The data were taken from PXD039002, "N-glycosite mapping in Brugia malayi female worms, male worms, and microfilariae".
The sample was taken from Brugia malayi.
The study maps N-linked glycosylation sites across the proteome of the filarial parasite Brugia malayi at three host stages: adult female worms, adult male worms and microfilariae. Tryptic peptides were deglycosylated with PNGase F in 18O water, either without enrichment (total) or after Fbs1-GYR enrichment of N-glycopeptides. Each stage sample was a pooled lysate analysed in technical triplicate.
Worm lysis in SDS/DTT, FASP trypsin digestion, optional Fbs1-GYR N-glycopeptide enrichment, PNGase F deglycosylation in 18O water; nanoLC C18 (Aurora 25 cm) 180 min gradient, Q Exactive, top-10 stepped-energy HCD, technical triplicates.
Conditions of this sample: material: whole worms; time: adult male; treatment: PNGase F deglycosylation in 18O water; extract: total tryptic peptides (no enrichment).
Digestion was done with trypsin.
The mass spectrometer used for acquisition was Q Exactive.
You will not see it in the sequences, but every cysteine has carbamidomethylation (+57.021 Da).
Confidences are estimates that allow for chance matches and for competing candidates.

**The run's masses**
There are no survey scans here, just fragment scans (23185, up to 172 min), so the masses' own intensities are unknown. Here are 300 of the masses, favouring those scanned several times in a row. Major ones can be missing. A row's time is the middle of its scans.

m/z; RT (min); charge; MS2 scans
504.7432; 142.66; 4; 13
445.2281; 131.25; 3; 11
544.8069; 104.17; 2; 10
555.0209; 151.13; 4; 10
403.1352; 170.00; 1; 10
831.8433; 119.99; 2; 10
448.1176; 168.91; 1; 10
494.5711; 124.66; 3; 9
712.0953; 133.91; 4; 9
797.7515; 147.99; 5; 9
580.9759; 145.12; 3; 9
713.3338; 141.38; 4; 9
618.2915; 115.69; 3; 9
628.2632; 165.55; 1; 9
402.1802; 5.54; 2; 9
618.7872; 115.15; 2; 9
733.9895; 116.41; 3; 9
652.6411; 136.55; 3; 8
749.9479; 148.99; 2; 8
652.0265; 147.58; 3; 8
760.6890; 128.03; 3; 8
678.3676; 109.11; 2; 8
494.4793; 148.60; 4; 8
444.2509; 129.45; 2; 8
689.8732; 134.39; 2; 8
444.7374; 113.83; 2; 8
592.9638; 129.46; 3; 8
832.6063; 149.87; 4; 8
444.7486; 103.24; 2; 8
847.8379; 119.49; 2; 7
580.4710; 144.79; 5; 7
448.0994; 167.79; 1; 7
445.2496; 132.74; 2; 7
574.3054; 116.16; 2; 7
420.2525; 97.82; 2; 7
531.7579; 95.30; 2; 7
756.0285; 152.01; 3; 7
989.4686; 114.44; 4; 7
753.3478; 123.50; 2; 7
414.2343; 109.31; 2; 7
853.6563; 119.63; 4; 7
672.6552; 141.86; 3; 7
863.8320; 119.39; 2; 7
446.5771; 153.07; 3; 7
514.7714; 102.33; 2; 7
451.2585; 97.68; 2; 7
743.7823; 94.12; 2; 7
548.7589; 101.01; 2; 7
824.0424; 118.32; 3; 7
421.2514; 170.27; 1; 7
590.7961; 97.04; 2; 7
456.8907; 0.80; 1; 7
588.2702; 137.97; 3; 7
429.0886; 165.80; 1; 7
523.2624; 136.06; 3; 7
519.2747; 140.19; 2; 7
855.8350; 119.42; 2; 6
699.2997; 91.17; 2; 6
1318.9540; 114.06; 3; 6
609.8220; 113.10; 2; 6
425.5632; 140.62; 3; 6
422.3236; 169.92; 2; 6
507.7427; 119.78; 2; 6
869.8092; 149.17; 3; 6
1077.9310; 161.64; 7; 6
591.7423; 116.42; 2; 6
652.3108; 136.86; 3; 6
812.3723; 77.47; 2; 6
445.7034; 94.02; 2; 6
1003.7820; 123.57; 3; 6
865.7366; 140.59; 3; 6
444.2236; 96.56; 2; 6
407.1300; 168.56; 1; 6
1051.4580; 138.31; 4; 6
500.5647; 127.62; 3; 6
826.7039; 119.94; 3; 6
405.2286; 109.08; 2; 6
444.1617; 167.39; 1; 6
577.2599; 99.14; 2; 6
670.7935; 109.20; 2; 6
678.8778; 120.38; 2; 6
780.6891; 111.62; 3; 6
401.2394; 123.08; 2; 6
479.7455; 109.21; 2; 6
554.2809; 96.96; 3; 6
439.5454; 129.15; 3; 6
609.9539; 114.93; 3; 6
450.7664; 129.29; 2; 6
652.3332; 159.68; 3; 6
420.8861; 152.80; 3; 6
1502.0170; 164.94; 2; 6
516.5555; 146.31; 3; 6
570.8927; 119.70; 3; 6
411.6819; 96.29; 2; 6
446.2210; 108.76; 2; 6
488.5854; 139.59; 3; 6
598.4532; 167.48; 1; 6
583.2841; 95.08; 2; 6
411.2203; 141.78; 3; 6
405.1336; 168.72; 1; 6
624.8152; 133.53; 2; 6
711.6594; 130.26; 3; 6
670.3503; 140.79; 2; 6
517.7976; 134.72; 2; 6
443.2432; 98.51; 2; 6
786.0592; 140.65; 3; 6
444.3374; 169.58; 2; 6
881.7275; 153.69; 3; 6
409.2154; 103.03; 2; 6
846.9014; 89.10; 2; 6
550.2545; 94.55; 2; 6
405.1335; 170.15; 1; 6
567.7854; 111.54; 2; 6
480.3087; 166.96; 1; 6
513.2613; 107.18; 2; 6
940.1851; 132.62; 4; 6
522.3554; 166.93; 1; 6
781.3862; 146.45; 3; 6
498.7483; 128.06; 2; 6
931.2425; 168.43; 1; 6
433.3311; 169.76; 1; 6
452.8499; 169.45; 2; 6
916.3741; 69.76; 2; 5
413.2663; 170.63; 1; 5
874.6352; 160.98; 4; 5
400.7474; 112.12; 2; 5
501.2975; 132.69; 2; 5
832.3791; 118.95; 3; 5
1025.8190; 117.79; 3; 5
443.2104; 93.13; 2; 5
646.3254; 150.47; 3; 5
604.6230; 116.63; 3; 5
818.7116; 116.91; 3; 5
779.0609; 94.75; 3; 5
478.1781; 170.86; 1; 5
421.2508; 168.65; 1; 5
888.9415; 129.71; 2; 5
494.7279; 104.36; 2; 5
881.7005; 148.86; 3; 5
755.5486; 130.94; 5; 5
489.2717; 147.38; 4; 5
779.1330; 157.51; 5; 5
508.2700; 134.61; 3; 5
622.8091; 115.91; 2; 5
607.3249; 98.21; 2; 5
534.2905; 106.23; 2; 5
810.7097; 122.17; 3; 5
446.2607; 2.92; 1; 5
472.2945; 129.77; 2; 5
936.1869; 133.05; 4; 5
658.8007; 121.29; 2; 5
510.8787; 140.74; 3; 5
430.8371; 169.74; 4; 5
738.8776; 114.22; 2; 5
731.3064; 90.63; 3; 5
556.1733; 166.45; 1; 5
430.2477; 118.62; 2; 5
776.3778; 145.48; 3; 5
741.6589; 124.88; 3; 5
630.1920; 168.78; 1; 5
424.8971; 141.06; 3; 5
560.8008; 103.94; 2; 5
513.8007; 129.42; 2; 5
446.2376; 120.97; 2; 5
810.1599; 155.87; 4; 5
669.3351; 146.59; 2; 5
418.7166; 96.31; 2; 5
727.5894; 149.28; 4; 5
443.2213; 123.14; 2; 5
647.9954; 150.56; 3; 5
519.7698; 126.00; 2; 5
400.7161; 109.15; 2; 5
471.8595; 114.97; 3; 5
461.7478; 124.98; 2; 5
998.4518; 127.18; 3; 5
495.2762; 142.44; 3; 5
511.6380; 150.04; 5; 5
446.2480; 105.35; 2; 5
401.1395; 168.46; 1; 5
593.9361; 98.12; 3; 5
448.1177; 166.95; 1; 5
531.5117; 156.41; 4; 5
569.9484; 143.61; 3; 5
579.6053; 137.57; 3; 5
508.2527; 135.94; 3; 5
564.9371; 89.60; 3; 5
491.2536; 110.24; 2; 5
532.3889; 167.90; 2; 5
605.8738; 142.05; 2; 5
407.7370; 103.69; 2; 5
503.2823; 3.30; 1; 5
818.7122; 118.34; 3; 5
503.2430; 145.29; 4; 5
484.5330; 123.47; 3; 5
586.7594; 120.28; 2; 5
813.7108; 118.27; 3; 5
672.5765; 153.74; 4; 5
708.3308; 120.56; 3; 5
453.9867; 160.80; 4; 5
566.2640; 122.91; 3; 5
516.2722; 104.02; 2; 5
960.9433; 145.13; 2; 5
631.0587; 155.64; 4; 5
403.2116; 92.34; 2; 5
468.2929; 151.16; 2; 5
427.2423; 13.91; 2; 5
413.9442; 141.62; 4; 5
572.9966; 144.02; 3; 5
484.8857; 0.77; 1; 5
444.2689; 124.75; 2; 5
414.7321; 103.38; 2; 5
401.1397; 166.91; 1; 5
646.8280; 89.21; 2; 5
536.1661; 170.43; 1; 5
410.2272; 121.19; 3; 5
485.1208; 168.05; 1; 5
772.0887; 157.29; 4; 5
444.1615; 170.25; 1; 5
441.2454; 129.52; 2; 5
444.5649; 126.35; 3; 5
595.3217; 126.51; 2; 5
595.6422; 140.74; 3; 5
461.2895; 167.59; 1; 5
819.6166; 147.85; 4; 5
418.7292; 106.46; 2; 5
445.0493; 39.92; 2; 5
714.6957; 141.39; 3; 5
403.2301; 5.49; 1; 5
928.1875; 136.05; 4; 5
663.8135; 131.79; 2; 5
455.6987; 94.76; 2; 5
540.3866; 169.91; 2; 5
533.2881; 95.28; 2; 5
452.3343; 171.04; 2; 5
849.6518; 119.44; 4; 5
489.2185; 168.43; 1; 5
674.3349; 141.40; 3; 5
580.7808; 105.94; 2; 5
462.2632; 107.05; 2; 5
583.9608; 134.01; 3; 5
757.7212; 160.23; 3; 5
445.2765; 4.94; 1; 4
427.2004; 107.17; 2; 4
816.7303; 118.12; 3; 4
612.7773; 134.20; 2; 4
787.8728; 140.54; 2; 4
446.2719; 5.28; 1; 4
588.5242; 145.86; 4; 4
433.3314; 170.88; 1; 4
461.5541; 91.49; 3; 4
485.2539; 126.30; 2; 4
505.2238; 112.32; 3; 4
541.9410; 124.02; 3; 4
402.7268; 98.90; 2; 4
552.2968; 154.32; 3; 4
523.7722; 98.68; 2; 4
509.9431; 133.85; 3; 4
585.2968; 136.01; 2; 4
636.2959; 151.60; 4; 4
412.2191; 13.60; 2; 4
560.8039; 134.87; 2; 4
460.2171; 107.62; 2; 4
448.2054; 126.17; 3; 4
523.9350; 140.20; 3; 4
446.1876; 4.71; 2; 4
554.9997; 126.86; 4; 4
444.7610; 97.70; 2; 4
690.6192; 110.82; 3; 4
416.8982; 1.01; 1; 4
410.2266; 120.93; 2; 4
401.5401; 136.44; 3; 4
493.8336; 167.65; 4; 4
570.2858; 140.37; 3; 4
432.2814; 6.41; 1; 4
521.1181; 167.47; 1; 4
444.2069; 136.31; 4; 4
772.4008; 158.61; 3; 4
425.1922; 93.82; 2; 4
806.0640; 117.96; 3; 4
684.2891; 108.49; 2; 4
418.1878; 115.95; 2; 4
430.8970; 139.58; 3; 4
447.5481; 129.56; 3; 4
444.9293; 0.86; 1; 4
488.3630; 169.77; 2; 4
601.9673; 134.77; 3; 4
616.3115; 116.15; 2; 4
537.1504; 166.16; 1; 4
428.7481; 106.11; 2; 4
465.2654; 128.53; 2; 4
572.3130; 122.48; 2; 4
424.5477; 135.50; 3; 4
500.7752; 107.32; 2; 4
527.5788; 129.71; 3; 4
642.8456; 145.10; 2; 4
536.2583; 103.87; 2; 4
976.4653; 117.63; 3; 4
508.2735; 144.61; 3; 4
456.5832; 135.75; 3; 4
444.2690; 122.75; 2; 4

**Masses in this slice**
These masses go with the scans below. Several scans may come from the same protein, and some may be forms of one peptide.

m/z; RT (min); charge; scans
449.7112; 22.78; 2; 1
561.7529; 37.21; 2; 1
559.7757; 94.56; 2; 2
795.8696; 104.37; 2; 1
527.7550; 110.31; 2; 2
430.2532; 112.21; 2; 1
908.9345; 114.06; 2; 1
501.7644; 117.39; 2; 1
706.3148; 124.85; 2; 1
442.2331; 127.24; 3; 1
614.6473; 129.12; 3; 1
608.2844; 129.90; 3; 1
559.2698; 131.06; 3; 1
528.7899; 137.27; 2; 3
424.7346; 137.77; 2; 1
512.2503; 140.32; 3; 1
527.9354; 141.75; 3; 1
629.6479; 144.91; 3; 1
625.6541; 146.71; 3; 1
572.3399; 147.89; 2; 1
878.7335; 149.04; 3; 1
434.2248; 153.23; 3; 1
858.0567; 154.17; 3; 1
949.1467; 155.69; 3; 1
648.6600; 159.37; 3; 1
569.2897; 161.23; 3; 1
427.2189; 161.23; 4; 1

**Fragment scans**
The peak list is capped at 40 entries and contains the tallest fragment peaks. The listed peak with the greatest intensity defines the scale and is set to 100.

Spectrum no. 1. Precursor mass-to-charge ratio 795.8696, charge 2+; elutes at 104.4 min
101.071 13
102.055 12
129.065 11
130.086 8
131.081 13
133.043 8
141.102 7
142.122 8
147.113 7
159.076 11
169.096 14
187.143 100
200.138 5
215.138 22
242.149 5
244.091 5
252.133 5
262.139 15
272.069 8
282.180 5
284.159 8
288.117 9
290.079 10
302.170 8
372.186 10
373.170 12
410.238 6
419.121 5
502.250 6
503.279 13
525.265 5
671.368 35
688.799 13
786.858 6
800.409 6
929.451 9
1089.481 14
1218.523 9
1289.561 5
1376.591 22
Fragment ions: y1 at 147.113; y2 at 262.139; y4 at 503.279; y6 at 671.368; y7 at 800.409; y8 at 929.451; y9 at 1089.481; y10 at 1218.523; y11 at 1289.561; y12 at 1376.591; y12^2 at 688.799; b2 at 215.138; b3 at 302.170; b5 at 502.250; y1-NH3 at 130.086; y3-H2O at 372.186; y3-NH3 at 373.170; b3-H2O at 284.159; a2 at 187.143; parent-H2O^2 at 786.858; int(SA-CO) at 131.081; int(PA-CO) at 141.102; int(SA) at 159.076; int(PA) at 169.096; int(LQ) at 242.149; int(QD) at 244.091; int(EC-H2O) at 272.069; int(PAL) at 282.180; int(SAE) at 288.117; int(EC) at 290.079; int(PALQ) at 410.238; int(ECE) at 419.121; int(PALQD) at 525.265; immonium Q at 101.071; immonium E at 102.055; immonium C(cam) at 133.043
First choice: TISAECEEPALQDK
Estimated probability: 0.99
Protein: BMA-TLN-1, isoform a (bma-tln-1, A0A0J9Y905)

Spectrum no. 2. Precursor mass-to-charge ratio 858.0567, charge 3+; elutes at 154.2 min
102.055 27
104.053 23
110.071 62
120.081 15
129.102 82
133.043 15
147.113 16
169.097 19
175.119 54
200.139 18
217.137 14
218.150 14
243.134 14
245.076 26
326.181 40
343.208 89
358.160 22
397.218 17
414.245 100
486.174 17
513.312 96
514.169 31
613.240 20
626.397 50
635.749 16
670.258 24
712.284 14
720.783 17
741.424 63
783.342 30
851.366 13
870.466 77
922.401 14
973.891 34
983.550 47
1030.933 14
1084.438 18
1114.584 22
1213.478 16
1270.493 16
Fragment ions: y1 at 175.119; y3 at 343.208; y4 at 414.245; y5 at 513.312; y6 at 626.397; y7 at 741.424; y8 at 870.466; y9 at 983.550; y10 at 1114.584; b4 at 514.169; b5 at 613.240; b6 at 670.258; b7 at 783.342; b10 at 1084.438; b11 at 1213.478; b12 at 1270.493; b12^2 at 635.749; b18^2 at 973.891; y3-NH3 at 326.181; y4-NH3 at 397.218; b14-H2O^2 at 720.783; a4 at 486.174; int(AP) at 169.097; int(IE) at 243.134; int(DE) at 245.076; int(LED) at 358.160; immonium E at 102.055; immonium M at 104.053; immonium H at 110.071; immonium C(cam) at 133.043
First choice: TCDHVGIEGDEGSTMLEDIVAPAR
Estimated probability: 0.99
Protein: BMA-TLN-1, isoform a (bma-tln-1, A0A0J9Y905)

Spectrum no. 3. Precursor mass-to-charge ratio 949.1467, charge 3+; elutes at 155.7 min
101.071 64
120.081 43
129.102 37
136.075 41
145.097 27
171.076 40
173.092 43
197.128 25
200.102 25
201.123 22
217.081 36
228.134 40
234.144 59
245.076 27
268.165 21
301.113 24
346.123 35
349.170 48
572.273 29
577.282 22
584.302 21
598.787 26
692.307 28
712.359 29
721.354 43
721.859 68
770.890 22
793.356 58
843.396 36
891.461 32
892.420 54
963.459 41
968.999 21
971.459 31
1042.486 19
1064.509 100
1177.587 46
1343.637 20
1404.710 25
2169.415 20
Fragment ions: y2 at 234.144; y3 at 349.170; y5 at 577.282; y6 at 692.307; y7 at 793.356; y8 at 892.420; y9 at 963.459; y10 at 1064.509; y11 at 1177.587; y13 at 1404.710; b6 at 584.302; b7 at 712.359; b8 at 843.396; b10 at 971.459; b11 at 1042.486; a2 at 129.102; int(AT-CO) at 145.097; int(AT) at 173.092; int(AQ) at 200.102; int(VT) at 201.123; int(TD) at 217.081; int(QV) at 228.134; int(DE) at 245.076; int(GDQ) at 301.113; int(TDE) at 346.123; immonium Q at 101.071
First choice: VGDQLAQMGAATAQVVQLTAVTDEVDSK
Estimated probability: 0.99
Protein: BMA-TLN-1, isoform a (bma-tln-1, A0A0J9Y905)

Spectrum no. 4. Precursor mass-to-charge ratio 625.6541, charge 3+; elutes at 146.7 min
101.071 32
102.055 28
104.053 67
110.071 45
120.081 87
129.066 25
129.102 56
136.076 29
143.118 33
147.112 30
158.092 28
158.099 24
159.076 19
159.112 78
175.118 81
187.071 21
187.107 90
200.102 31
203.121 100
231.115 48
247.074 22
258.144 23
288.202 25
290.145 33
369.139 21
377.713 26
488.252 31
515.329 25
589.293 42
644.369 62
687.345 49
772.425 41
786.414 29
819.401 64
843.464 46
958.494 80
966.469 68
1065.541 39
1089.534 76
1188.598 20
Fragment ions: y1 at 175.118; y2 at 288.202; y4 at 515.329; y5 at 644.369; y6 at 772.425; y7 at 843.464; y8 at 958.494; y9 at 1089.534; y10 at 1188.598; b2 at 231.115; b5 at 488.252; b7 at 687.345; b8 at 786.414; y1-NH3 at 158.092; y6-H2O^2 at 377.713; a2 at 203.121; int(DA-CO) at 159.076; int(VS-CO) at 159.112; int(DA) at 187.071; int(VS) at 187.107; int(AQ) at 200.102; int(MD) at 247.074; int(SGI) at 258.144; immonium Q at 101.071; immonium E at 102.055; immonium M at 104.053
First choice: MVSGIAQVMDAQEQVLR
Estimated probability: 0.99
Protein: BMA-TLN-1, isoform a (bma-tln-1, A0A0J9Y905)

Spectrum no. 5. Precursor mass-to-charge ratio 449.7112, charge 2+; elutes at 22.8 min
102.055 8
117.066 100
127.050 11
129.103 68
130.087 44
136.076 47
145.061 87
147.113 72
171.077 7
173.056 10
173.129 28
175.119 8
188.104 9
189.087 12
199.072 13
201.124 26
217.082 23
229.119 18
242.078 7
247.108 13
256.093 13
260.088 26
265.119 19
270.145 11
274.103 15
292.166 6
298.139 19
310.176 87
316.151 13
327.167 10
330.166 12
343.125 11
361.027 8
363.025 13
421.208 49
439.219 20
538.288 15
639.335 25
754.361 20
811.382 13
Fragment ions: y1 at 147.113; y2 at 310.176; y3 at 439.219; y4 at 538.288; y5 at 639.335; y6 at 754.361; y7 at 811.382; b2 at 145.061; b3 at 260.088; y1-H2O at 129.103; y1-NH3 at 130.087; y2-H2O at 292.166; y3-H2O at 421.208; b2-H2O at 127.050; b3-H2O at 242.078; b4-H2O at 343.125; a2 at 117.066; int(GD) at 173.056; int(TV-CO) at 173.129; int(DT-CO) at 189.087; int(DT-H2O) at 199.072; int(TV) at 201.124; int(DT) at 217.082; int(VE) at 229.119; int(GDT-H2O) at 256.093; int(GDT) at 274.103; int(DTV-H2O) at 298.139; int(DTV) at 316.151; int(TVE) at 330.166; immonium E at 102.055; immonium Y at 136.076
First choice: SGDTVEYK
Estimated probability: 0.99
Protein: BMA-TLN-1, isoform a (bma-tln-1, A0A0J9Y905)

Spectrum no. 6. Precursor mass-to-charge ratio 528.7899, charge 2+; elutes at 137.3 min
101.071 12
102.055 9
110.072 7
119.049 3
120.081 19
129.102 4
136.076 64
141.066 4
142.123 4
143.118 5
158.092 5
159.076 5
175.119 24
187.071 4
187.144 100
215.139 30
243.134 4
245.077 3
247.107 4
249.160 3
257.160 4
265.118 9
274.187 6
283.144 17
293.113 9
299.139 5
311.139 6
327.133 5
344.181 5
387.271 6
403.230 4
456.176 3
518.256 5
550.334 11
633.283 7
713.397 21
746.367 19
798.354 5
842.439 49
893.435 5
Fragment ions: y1 at 175.119; y2 at 274.187; y3 at 387.271; y4 at 550.334; y5 at 713.397; y6 at 842.439; b2 at 215.139; b3 at 344.181; y1-NH3 at 158.092; y2-NH3 at 257.160; a2 at 187.144; int(LE) at 243.134; int(EY-CO) at 265.118; int(EY) at 293.113; int(YY-CO) at 299.139; int(YY) at 327.133; int(EYY) at 456.176; immonium E at 102.055; immonium Y at 136.076
First choice: TLEYYLVR
Estimated probability: 0.99
Protein: BMA-TLN-1, isoform a (bma-tln-1, A0A0J9Y905)

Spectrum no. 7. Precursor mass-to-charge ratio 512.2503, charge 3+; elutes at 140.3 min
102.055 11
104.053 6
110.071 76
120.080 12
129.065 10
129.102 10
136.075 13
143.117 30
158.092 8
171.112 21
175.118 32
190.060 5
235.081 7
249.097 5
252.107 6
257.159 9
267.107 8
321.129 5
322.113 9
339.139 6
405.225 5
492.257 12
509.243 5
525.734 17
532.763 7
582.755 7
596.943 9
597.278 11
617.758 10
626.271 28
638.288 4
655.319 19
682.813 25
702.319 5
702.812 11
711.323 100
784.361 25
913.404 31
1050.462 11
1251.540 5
Fragment ions: y1 at 175.118; y3 at 405.225; y4 at 492.257; y5 at 655.319; y6 at 784.361; y7 at 913.404; y8 at 1050.462; y8^2 at 525.734; y9^2 at 582.755; y10 at 1251.540; y10^2 at 626.271; y11^2 at 682.813; y12^2 at 711.323; b2 at 171.112; y1-NH3 at 158.092; y2-NH3 at 257.159; y5-NH3 at 638.288; y10-NH3^2 at 617.758; y12-H2O^2 at 702.319; y12-NH3^2 at 702.812; a2 at 143.117; int(HE-H2O) at 249.097; int(NH) at 252.107; int(HE) at 267.107; int(SNH-H2O) at 321.129; int(SNH) at 339.139; immonium E at 102.055; immonium M at 104.053; immonium H at 110.071; immonium Y at 136.075
First choice: IGISNHEEYSMVR
Estimated probability: 0.99
Protein: BMA-TLN-1, isoform a (bma-tln-1, A0A0J9Y905)

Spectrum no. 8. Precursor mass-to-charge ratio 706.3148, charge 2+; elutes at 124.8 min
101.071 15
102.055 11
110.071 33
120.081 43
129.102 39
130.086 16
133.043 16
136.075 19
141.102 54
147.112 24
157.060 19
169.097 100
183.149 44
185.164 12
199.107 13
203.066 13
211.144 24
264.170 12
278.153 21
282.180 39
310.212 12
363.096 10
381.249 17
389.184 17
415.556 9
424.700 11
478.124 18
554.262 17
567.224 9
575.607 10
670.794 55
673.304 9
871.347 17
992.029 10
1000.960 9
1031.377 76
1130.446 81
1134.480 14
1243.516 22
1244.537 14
Fragment ions: y1 at 147.112; y2 at 278.153; y4 at 554.262; y7 at 871.347; y8 at 1031.377; y9 at 1130.446; y11^2 at 670.794; b2 at 169.097; b3 at 282.180; b4 at 381.249; b10 at 1134.480; y1-H2O at 129.102; y1-NH3 at 130.086; y3-H2O at 389.184; b3-H2O at 264.170; a2 at 141.102; int(PI-CO) at 183.149; int(SD) at 203.066; int(PI) at 211.144; int(PIV) at 310.212; int(CSD) at 363.096; int(CSDD) at 478.124; immonium E at 102.055; immonium F at 120.081; immonium C(cam) at 133.043
First choice: APIVCSDDFEMK
Estimated probability: 0.99
Protein: Bm9329 (Bm9329, A0A4E9FH70)

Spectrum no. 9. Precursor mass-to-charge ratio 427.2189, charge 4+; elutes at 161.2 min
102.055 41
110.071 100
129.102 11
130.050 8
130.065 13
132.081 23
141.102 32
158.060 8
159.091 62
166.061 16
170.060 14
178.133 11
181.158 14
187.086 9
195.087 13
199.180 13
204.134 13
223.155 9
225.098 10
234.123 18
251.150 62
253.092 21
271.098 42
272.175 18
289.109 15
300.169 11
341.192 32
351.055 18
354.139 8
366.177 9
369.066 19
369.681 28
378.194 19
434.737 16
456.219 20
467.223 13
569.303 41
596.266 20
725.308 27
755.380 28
Fragment ions: y2 at 204.134; y3 at 341.192; y4 at 456.219; y5 at 569.303; y6 at 755.380; y6^2 at 378.194; y7^2 at 434.737; b2 at 251.150; b4 at 467.223; b5 at 596.266; b6 at 725.308; y1-H2O at 129.102; y6-NH3^2 at 369.681; a2 at 223.155; int(HG) at 195.087; int(DH-CO) at 225.098; int(DH) at 253.092; int(LW-CO) at 272.175; int(LW) at 300.169; int(HTD) at 354.139; int(LDH) at 366.177; immonium E at 102.055; immonium H at 110.071; immonium W at 159.091
First choice: LHTDEELLWLDHGK
Estimated probability: 0.99
Protein: BMA-TLN-1, isoform a (bma-tln-1, A0A0J9Y905)

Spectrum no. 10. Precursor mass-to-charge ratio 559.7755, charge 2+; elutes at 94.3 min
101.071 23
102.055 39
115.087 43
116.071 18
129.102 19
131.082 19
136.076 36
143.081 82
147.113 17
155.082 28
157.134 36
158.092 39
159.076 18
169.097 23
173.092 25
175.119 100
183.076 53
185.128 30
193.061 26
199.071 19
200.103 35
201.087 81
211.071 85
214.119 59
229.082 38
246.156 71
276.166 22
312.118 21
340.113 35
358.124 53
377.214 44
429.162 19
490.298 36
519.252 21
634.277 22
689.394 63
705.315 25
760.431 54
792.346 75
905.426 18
Fragment ions: y1 at 175.119; y2 at 246.156; y5 at 519.252; y6 at 634.277; y7 at 705.315; y8 at 792.346; y9 at 905.426; b2 at 143.081; b3 at 214.119; y1-NH3 at 158.092; a2 at 115.087
First choice: AAALSADSADAR
Estimated probability: 0.99
Protein: BMA-TLN-1, isoform a (bma-tln-1, A0A0J9Y905)

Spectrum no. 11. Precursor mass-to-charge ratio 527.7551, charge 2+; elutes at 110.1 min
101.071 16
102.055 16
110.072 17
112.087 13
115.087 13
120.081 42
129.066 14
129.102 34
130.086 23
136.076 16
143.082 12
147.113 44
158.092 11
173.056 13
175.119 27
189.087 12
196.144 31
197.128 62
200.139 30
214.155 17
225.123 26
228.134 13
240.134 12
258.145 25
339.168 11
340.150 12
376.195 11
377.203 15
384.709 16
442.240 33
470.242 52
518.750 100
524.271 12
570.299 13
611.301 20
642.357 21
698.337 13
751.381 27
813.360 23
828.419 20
Fragment ions: y1 at 147.113; y3 at 377.203; y4 at 524.271; y5 at 611.301; y6 at 698.337; y7 at 813.360; y1-H2O at 129.102; y1-NH3 at 130.086; y2-H2O at 258.145; b2-NH3 at 225.123; b3-H2O at 339.168; b3-NH3 at 340.150; a1 at 101.071; a2 at 214.155; parent-H2O^2 at 518.750; immonium E at 102.055; immonium F at 120.081
First choice: QLDSSFTEK
Estimated probability: 0.99
Protein: BMA-TLN-1, isoform a (bma-tln-1, A0A0J9Y905)

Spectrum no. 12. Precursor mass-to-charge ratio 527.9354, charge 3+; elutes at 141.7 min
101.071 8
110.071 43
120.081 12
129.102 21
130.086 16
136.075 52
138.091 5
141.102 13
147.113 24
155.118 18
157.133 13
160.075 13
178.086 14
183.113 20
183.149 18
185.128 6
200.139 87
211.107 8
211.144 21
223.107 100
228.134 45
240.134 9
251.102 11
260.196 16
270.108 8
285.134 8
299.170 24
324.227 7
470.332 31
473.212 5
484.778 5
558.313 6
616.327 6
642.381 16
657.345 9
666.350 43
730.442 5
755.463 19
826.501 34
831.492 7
Fragment ions: y1 at 147.113; y2 at 260.196; y7 at 730.442; y8 at 831.492; y9^2 at 484.778; y10^2 at 558.313; y12^2 at 666.350; b2 at 251.102; y1-H2O at 129.102; y1-NH3 at 130.086; y6-NH3 at 642.381; y12-H2O^2 at 657.345; a2 at 223.107; int(AI-CO) at 157.133; int(AI) at 185.128; int(FH) at 285.134; immonium Q at 101.071; immonium H at 110.071; immonium F at 120.081; immonium Y at 136.075
First choice: SYTDFHTAVTQAIK
Estimated probability: 0.99
Protein: BMA-TLN-1, isoform a (bma-tln-1, A0A0J9Y905)
Apparently also in the isolation window: NLAIGDPLLK, charge 2, m/z 527.32; its peaks: b2 at 228.134; b3 at 299.170; y4 at 470.332; y7 at 755.463; y8 at 826.501

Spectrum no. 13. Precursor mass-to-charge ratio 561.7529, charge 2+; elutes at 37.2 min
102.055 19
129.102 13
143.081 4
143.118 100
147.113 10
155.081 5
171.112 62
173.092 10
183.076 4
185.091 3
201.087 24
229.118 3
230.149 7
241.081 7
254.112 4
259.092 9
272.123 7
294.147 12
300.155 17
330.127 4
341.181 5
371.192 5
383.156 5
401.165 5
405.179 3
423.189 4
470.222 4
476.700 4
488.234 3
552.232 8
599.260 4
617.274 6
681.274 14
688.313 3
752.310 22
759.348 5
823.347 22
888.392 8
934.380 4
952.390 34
Fragment ions: y1 at 147.113; y2 at 294.147; y3 at 423.189; y4 at 552.232; y5 at 681.274; y6 at 752.310; y7 at 823.347; y8 at 952.390; y8^2 at 476.700; b2 at 171.112; b3 at 300.155; b4 at 371.192; y1-H2O at 129.102; y2-CH4SO at 230.149; y3-H2O at 405.179; y4-CH4SO at 488.234; y5-CH4SO at 617.274; y6-CH4SO at 688.313; y7-CH4SO at 759.348; y8-CH4SO at 888.392; y8-H2O at 934.380; a2 at 143.118; int(AA) at 143.081; int(EA-CO) at 173.092; int(EA-H2O) at 183.076; int(EA) at 201.087; int(VE) at 229.118; int(EE-H2O) at 241.081; int(EAA-H2O) at 254.112; int(EE) at 259.092; int(EAA) at 272.123; int(AEE) at 330.127; int(EAAE) at 401.165; immonium E at 102.055
First choice: AVEAAEEEM(ox)K
Estimated probability: 0.99
Protein: BMA-TLN-1, isoform a (bma-tln-1, A0A0J9Y905)

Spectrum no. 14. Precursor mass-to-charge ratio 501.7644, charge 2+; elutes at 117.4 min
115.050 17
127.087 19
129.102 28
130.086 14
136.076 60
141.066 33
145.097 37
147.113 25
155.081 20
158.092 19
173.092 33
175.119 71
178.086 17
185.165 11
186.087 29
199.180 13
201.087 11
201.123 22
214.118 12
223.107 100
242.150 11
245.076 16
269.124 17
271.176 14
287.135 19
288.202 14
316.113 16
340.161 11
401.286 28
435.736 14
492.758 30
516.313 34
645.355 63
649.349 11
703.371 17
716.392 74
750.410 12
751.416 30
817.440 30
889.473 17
Fragment ions: y1 at 175.119; y2 at 288.202; y3 at 401.286; y4 at 516.313; y5 at 645.355; y6 at 716.392; y7 at 817.440; b2 at 115.050; b3 at 186.087; b4 at 287.135; y2-NH3 at 271.176; y8-H2O^2 at 435.736; b4-H2O at 269.124; b5-H2O at 340.161; a3 at 158.092; parent-H2O^2 at 492.758; int(AT-CO) at 145.097; int(AT-H2O) at 155.081; int(AT) at 173.092; int(AE) at 201.087; int(ED) at 245.076; int(AED) at 316.113
First choice: GGATAEDLIR
Estimated probability: 0.99
Protein: BMA-TLN-1, isoform a (bma-tln-1, A0A0J9Y905)

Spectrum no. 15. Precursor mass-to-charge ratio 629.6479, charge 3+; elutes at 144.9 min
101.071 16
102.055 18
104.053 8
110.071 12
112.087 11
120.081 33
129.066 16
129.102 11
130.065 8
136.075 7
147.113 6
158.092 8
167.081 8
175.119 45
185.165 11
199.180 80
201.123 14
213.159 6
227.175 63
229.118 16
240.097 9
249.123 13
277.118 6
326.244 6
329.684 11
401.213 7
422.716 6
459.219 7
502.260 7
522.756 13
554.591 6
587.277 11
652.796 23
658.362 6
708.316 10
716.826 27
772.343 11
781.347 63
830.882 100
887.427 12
Fragment ions: y1 at 175.119; y3 at 401.213; y4 at 502.260; y5 at 658.362; y5^2 at 329.684; y7^2 at 422.716; y9^2 at 522.756; y10^2 at 587.277; y11^2 at 652.796; y12^2 at 716.826; y13^2 at 781.347; y14^2 at 830.882; y15^2 at 887.427; b2 at 227.175; b3 at 326.244; y1-NH3 at 158.092; y12-NH3^2 at 708.316; y13-H2O^2 at 772.343; a2 at 199.180; int(LV-CO) at 185.165; int(VE-CO) at 201.123; int(LV) at 213.159; int(VE) at 229.118; immonium Q at 101.071; immonium E at 102.055; immonium M at 104.053; immonium R-NH3 at 112.087
First choice: LLVEQMEAEADRTPER
Estimated probability: 0.99
Protein: BMA-TLN-1, isoform a (bma-tln-1, A0A0J9Y905)

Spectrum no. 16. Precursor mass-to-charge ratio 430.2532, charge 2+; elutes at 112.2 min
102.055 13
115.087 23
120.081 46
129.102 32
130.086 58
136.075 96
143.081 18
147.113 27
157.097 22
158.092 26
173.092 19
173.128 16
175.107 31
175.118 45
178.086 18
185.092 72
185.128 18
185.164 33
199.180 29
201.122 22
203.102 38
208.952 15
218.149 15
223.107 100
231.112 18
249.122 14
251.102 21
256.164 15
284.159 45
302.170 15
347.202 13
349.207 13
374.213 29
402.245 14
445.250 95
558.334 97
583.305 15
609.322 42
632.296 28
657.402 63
Fragment ions: y1 at 175.118; y4 at 374.213; y5 at 445.250; y6 at 558.334; y7 at 657.402; b2 at 203.102; b3 at 302.170; y1-NH3 at 158.092; b2-H2O at 185.092; b3-H2O at 284.159; a2 at 175.107; int(AA-CO) at 115.087; int(AA) at 143.081; int(TV-CO) at 173.128; int(LA) at 185.128; int(TV) at 201.122; int(LAA) at 256.164
First choice: TTVLAAAGR
Estimated probability: 0.99
Protein: BMA-TLN-1, isoform a (bma-tln-1, A0A0J9Y905)

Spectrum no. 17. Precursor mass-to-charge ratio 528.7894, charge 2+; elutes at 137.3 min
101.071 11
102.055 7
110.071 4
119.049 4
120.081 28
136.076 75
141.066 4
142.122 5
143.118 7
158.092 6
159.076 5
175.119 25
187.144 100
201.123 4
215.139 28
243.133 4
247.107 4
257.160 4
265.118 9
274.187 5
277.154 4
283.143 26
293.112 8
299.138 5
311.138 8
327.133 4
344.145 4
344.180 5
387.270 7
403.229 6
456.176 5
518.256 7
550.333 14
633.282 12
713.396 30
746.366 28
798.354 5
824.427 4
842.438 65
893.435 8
Same precursor as scan 6 and at about the same time. Recurring here: that scan's b2, b3, y1, y2, y3, y4, y5 and y6.
Fragment ions: y1 at 175.119; y2 at 274.187; y3 at 387.270; y4 at 550.333; y5 at 713.396; y6 at 842.438; b2 at 215.139; b3 at 344.180; y1-NH3 at 158.092; y2-NH3 at 257.160; y6-H2O at 824.427; a2 at 187.144; int(LE) at 243.133; int(EY-CO) at 265.118; int(YL) at 277.154; int(EY) at 293.112; int(YY-CO) at 299.138; int(YY) at 327.133; int(EYY) at 456.176; immonium E at 102.055; immonium Y at 136.076
First choice: TLEYYLVR
Estimated probability: 0.99
Protein: BMA-TLN-1, isoform a (bma-tln-1, A0A0J9Y905)

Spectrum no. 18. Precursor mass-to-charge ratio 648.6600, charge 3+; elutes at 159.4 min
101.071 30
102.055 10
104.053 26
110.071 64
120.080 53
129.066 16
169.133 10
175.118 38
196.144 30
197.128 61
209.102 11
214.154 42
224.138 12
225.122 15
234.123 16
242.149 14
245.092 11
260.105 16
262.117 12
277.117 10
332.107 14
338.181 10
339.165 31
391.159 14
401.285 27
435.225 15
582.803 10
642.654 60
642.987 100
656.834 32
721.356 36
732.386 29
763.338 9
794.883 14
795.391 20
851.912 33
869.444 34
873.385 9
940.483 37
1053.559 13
Fragment ions: y1 at 175.118; y3 at 401.285; y6 at 732.386; y7 at 869.444; y7^2 at 435.225; y8 at 940.483; y9 at 1053.559; y11^2 at 656.834; y12^2 at 721.356; y13^2 at 794.883; y14^2 at 851.912; b2 at 242.149; b6 at 763.338; y10-NH3^2 at 582.803; b2-H2O at 224.138; b2-NH3 at 225.122; b3-H2O at 338.181; b3-NH3 at 339.165; b7-H2O at 873.385; a1 at 101.071; a2 at 214.154; parent-H2O^3 at 642.654; parent-NH3^3 at 642.987; int(AH) at 209.102; int(NF-CO) at 234.123; int(MQ) at 260.105; int(NF) at 262.117; int(FE) at 277.117; int(SED) at 332.107; int(NFE) at 391.159; immonium E at 102.055; immonium M at 104.053; immonium H at 110.071; immonium F at 120.080; y13^2 13C at 795.391
First choice: QLNFEMQLAHSEDLIR
Estimated probability: 0.99
Protein: BMA-TLN-1, isoform a (bma-tln-1, A0A0J9Y905)

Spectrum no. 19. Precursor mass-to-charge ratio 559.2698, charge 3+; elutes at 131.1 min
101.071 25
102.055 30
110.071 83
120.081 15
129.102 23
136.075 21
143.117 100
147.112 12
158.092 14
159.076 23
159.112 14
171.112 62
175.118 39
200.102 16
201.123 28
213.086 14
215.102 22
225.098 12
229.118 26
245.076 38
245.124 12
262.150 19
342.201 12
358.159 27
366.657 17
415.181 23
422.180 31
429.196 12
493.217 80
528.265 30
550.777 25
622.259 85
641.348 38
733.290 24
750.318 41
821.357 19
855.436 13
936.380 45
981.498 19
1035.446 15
Fragment ions: y1 at 175.118; y2 at 262.150; y3 at 422.180; y4 at 493.217; y5 at 622.259; y6 at 750.318; y7 at 821.357; y8 at 936.380; y9 at 1035.446; b2 at 171.112; b4 at 415.181; b5 at 528.265; b6 at 641.348; b8 at 855.436; y1-NH3 at 158.092; y2-NH3 at 245.124; y6-NH3 at 733.290; y6-H2O^2 at 366.657; a2 at 143.117; int(AQ) at 200.102; int(VE-CO) at 201.123; int(VD) at 215.102; int(VE) at 229.118; int(ED) at 245.076; int(DLL) at 342.201; int(EDL) at 358.159; immonium Q at 101.071; immonium E at 102.055
First choice: AVEDLLVDAQEACSR
Estimated probability: 0.99
Protein: BMA-TLN-1, isoform a (bma-tln-1, A0A0J9Y905)

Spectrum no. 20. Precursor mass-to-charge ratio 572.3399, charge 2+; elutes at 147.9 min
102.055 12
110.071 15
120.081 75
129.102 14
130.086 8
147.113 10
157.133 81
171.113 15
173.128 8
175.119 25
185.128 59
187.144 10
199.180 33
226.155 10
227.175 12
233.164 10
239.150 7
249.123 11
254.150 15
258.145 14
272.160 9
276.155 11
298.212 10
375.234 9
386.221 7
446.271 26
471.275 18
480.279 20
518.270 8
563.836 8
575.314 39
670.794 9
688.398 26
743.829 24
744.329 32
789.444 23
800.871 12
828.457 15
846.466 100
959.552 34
Fragment ions: y1 at 175.119; y3 at 375.234; y4 at 446.271; y5 at 575.314; y6 at 688.398; y7 at 789.444; y8 at 846.466; y9 at 959.552; y9^2 at 480.279; b2 at 185.128; b3 at 298.212; y7-H2O^2 at 386.221; y8-H2O at 828.457; y9-H2O^2 at 471.275; a2 at 157.133; int(IG) at 171.113; int(LI-CO) at 199.180; int(LI) at 227.175; int(IGT-H2O) at 254.150; int(IGT) at 272.160; immonium E at 102.055
First choice: ALIGTIEASIR
Estimated probability: 0.99
Protein: BMA-TLN-1, isoform a (bma-tln-1, A0A0J9Y905)

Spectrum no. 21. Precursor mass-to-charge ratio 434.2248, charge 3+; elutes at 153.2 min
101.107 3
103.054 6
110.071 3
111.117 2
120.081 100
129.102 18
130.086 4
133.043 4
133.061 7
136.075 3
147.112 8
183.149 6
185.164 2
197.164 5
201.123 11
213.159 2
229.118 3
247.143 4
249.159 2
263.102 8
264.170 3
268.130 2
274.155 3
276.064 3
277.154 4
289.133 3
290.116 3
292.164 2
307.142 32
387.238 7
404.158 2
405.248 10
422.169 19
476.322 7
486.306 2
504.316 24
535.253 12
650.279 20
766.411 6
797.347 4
Fragment ions: y1 at 147.112; y2 at 307.142; y3 at 422.169; y4 at 535.253; y4^2 at 268.130; y5 at 650.279; y6 at 797.347; b2 at 292.164; b3 at 405.248; b4 at 504.316; b6 at 766.411; y1-H2O at 129.102; y1-NH3 at 130.086; y2-H2O at 289.133; y2-NH3 at 290.116; y3-H2O at 404.158; b2-H2O at 274.155; b3-H2O at 387.238; b4-H2O at 486.306; a1 at 101.107; a2 at 264.170; a4 at 476.322; int(LV-CO) at 185.164; int(DI-CO) at 201.123; int(LV) at 213.159; int(DI) at 229.118; int(VF) at 247.143; int(YL-CO) at 249.159; int(FD) at 263.102; int(DC) at 276.064; int(YL) at 277.154; immonium F at 120.081; immonium C(cam) at 133.043; immonium Y at 136.075
First choice: KYLVFDIDCK
Estimated probability: 0.99
Protein: Bm9329 (Bm9329, A0A4E9FH70)

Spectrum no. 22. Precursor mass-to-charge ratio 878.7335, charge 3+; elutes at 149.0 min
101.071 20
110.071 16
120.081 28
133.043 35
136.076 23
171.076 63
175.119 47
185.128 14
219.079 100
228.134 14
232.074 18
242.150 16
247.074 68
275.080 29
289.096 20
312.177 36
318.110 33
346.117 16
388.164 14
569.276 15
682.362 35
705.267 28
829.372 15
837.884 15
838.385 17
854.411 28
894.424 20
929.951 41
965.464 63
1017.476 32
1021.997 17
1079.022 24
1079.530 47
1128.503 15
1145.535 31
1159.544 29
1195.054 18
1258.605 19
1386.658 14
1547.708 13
Fragment ions: y1 at 175.119; y2 at 312.177; y4 at 569.276; y5 at 682.362; y7 at 854.411; y8 at 1017.476; y9 at 1145.535; y10 at 1258.605; y11 at 1386.658; y13^2 at 837.884; y14^2 at 894.424; y15^2 at 929.951; y16^2 at 965.464; y17^2 at 1021.997; y18^2 at 1079.022; b2 at 247.074; b3 at 318.110; b6 at 705.267; y9-NH3 at 1128.503; y13-NH3^2 at 829.372; a2 at 219.079; int(LA) at 185.128; int(NL) at 228.134; int(AC) at 232.074; int(LQ) at 242.150; int(CN) at 275.080; int(QC) at 289.096; int(ACN) at 346.117; int(CNL) at 388.164; immonium Q at 101.071; immonium H at 110.071; immonium C(cam) at 133.043; immonium Y at 136.076; y13^2 13C at 838.385; y18^2 13C at 1079.530
First choice: DMACNLAALQCQIQYGDLQEHR
Estimated probability: 0.99
Protein: BMA-TLN-1, isoform a (bma-tln-1, A0A0J9Y905)

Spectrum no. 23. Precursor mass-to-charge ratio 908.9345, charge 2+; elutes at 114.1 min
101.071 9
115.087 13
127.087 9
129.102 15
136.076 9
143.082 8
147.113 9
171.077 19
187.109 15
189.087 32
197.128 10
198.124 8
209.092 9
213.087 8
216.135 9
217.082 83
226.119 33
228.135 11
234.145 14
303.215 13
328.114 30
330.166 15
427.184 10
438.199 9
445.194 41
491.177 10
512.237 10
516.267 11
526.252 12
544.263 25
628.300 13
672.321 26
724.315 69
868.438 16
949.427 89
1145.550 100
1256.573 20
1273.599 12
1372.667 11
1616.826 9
Fragment ions: y1 at 147.113; y2 at 234.145; y4 at 512.237; y6 at 724.315; y8 at 949.427; y10 at 1145.550; y11 at 1273.599; y12 at 1372.667; b2 at 217.082; b3 at 330.166; b4 at 445.194; b5 at 544.263; b6 at 672.321; b8 at 868.438; y1-H2O at 129.102; y2-H2O at 216.135; y11-NH3 at 1256.573; y11-H2O^2 at 628.300; b4-H2O at 427.184; b5-H2O at 526.252; a2 at 189.087; a5 at 516.267; int(PV) at 197.128; int(QP-CO) at 198.124; int(PD) at 213.087; int(QP) at 226.119; int(VQ) at 228.135; int(PDD) at 328.114; int(PQPD) at 438.199; int(PDDY) at 491.177; immonium Q at 101.071; immonium Y at 136.076
First choice: SELDVQPVPQPDDYSK
Estimated probability: 0.99
Protein: Bm9329 (Bm9329, A0A4E9FH70)

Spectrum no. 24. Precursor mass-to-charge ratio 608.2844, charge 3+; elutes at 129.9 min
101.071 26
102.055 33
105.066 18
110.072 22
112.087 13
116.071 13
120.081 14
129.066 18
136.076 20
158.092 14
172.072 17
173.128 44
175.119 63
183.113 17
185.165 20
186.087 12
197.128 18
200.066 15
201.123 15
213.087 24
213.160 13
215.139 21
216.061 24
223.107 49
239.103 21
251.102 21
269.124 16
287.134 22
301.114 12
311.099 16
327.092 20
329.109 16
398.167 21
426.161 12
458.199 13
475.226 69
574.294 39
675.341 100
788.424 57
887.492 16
Fragment ions: none made
First choice: no reliable match

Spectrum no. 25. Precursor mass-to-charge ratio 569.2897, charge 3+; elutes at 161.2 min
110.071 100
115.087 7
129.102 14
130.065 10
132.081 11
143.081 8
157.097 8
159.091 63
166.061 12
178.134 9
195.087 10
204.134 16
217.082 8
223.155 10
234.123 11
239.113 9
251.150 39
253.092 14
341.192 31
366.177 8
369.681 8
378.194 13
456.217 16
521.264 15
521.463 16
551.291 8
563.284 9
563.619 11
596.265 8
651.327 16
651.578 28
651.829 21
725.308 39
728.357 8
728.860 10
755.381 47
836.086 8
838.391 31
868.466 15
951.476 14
The same neutral mass as scan 9, in a different charge state and at about the same time. The peaks in common include scan 9's b2, b5, b6, y2, y3, y4, y6 and y6^2.
Fragment ions: y2 at 204.134; y3 at 341.192; y4 at 456.217; y6 at 755.381; y6^2 at 378.194; y7 at 868.466; y12^2 at 728.357; b2 at 251.150; b5 at 596.265; b6 at 725.308; b7 at 838.391; b8 at 951.476; y1-H2O at 129.102; y5-H2O at 551.291; y6-NH3^2 at 369.681; a2 at 223.155; parent-H2O^3 at 563.284; int(HG) at 195.087; int(TD) at 217.082; int(HT) at 239.113; int(DH) at 253.092; int(LDH) at 366.177; immonium H at 110.071; immonium W at 159.091; parent-H2O^3 13C at 563.619; y12^2 13C at 728.860
First choice: LHTDEELLWLDHGK
Estimated probability: 0.99
Protein: BMA-TLN-1, isoform a (bma-tln-1, A0A0J9Y905)

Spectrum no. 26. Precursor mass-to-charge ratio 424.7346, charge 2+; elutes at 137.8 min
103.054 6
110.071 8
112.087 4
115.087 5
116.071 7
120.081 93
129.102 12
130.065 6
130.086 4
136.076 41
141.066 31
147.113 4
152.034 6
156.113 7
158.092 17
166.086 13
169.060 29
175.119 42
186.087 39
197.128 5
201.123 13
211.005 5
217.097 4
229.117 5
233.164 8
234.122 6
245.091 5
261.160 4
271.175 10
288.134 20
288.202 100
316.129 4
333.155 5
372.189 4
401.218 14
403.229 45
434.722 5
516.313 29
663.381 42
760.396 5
Fragment ions: y1 at 175.119; y2 at 288.202; y3 at 403.229; y4 at 516.313; y5 at 663.381; b2 at 186.087; b3 at 333.155; y2-NH3 at 271.175; y6-NH3 at 760.396; b2-NH3 at 169.060; b3-NH3 at 316.129; a2 at 158.092; int(LD-CO) at 201.123; int(LD) at 229.117; int(FL-CO) at 233.164; int(FL) at 261.160; immonium R-NH3 at 112.087; immonium F at 120.081
First choice: ANFLDLR
Estimated probability: 0.99
Protein: BMA-TLN-1, isoform a (bma-tln-1, A0A0J9Y905)

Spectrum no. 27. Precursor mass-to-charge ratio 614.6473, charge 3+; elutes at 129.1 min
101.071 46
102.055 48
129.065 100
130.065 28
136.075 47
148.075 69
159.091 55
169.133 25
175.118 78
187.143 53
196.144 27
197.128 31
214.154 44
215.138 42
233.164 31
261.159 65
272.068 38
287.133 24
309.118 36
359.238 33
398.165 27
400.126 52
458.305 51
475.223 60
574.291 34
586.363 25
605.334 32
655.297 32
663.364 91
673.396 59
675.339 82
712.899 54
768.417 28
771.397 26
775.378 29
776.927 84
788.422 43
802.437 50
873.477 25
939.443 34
Fragment ions: y1 at 175.118; y3 at 359.238; y4 at 458.305; y5 at 586.363; y6 at 673.396; y7 at 802.437; y8 at 873.477; y12^2 at 663.364; y13^2 at 712.899; y14^2 at 776.927; y14-NH3^2 at 768.417; b2-H2O at 272.068; b3-H2O at 400.126; b5-H2O at 655.297; a1 at 102.055; immonium Q at 101.071
First choice: ECQVRPQAAESQVALR
Estimated probability: 0.99
Protein: BMA-TLN-1, isoform a (bma-tln-1, A0A0J9Y905)

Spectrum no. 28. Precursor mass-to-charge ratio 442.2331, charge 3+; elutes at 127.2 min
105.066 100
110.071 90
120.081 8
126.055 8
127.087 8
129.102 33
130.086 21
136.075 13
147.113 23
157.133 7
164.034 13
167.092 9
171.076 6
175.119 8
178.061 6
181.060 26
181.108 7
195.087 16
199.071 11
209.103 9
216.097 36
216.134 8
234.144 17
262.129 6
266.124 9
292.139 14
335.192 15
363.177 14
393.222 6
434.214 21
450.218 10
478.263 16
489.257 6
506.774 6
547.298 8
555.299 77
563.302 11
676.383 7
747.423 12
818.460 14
Fragment ions: y1 at 147.113; y2 at 234.144; y3 at 335.192; y4 at 450.218; y5 at 563.302; y6 at 676.383; y7 at 747.423; y8 at 818.460; y9^2 at 478.263; y10^2 at 506.774; y11^2 at 555.299; b2 at 216.097; y1-H2O at 129.102; y1-NH3 at 130.086; y2-H2O at 216.134; b2-NH3 at 199.071; int(GH-CO) at 167.092; int(HA-CO) at 181.108; int(GH) at 195.087; int(HA) at 209.103; int(GHA) at 266.124; int(PGH) at 292.139; int(PGHA) at 363.177; int(HAAI) at 393.222; int(PGHAA) at 434.214; int(PGHAAI) at 547.298; immonium H at 110.071
First choice: SQPGHAAIIDTSK
Estimated probability: 0.99
Protein: BMA-TLN-1, isoform a (bma-tln-1, A0A0J9Y905)

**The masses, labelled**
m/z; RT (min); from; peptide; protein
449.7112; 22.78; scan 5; SGDTVEYK; bma-tln-1
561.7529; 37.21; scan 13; AVEAAEEEM(ox)K; bma-tln-1
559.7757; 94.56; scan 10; AAALSADSADAR; bma-tln-1
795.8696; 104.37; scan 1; TISAECEEPALQDK; bma-tln-1
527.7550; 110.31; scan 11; QLDSSFTEK; bma-tln-1
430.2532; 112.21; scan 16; TTVLAAAGR; bma-tln-1
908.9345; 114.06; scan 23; SELDVQPVPQPDDYSK; Bm9329 (A0A4E9FH70)
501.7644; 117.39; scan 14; GGATAEDLIR; bma-tln-1
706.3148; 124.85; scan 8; APIVCSDDFEMK; Bm9329 (A0A4E9FH70)
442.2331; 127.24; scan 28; SQPGHAAIIDTSK; bma-tln-1
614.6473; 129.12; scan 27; ECQVRPQAAESQVALR; bma-tln-1
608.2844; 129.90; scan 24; unassigned; -
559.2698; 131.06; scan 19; AVEDLLVDAQEACSR; bma-tln-1
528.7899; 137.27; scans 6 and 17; TLEYYLVR; bma-tln-1
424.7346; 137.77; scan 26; ANFLDLR; bma-tln-1
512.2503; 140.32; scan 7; IGISNHEEYSMVR; bma-tln-1
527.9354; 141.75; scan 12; SYTDFHTAVTQAIK; bma-tln-1
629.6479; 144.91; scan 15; LLVEQMEAEADRTPER; bma-tln-1
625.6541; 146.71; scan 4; MVSGIAQVMDAQEQVLR; bma-tln-1
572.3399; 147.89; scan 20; ALIGTIEASIR; bma-tln-1
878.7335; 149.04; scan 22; DMACNLAALQCQIQYGDLQEHR; bma-tln-1
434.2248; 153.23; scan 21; KYLVFDIDCK; Bm9329 (A0A4E9FH70)
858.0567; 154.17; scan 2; TCDHVGIEGDEGSTMLEDIVAPAR; bma-tln-1
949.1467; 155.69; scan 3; VGDQLAQMGAATAQVVQLTAVTDEVDSK; bma-tln-1
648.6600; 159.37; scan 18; QLNFEMQLAHSEDLIR; bma-tln-1
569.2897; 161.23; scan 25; LHTDEELLWLDHGK; bma-tln-1
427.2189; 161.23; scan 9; LHTDEELLWLDHGK; bma-tln-1

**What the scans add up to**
- Scans 1, 2, 3, 4, 5, 6, 7, 9, 10, 11, 12, 13, 14, 15, 16, 17, 18, 19, 20, 22, 25, 26, 27 and 28: 22 peptides of BMA-TLN-1, isoform a (bma-tln-1, A0A0J9Y905). These scans cover residues 73-88, 125-137, 183-196, 251-272, 275-281, 424-447, 521-541, 572-599, 661-669, 715-728, 773-787, 866-881, 905-920, 1074-1089, 1286-1299, 1463-1475, 1554-1562, 2174-2183, 2227-2238 and 2496-2512 of its 2542 residues.
- Scans 8, 21 and 23: 3 peptides of Bm9329 (Bm9329, A0A4E9FH70). These scans cover residues 22-33, 168-177 and 194-209 of its 246 residues.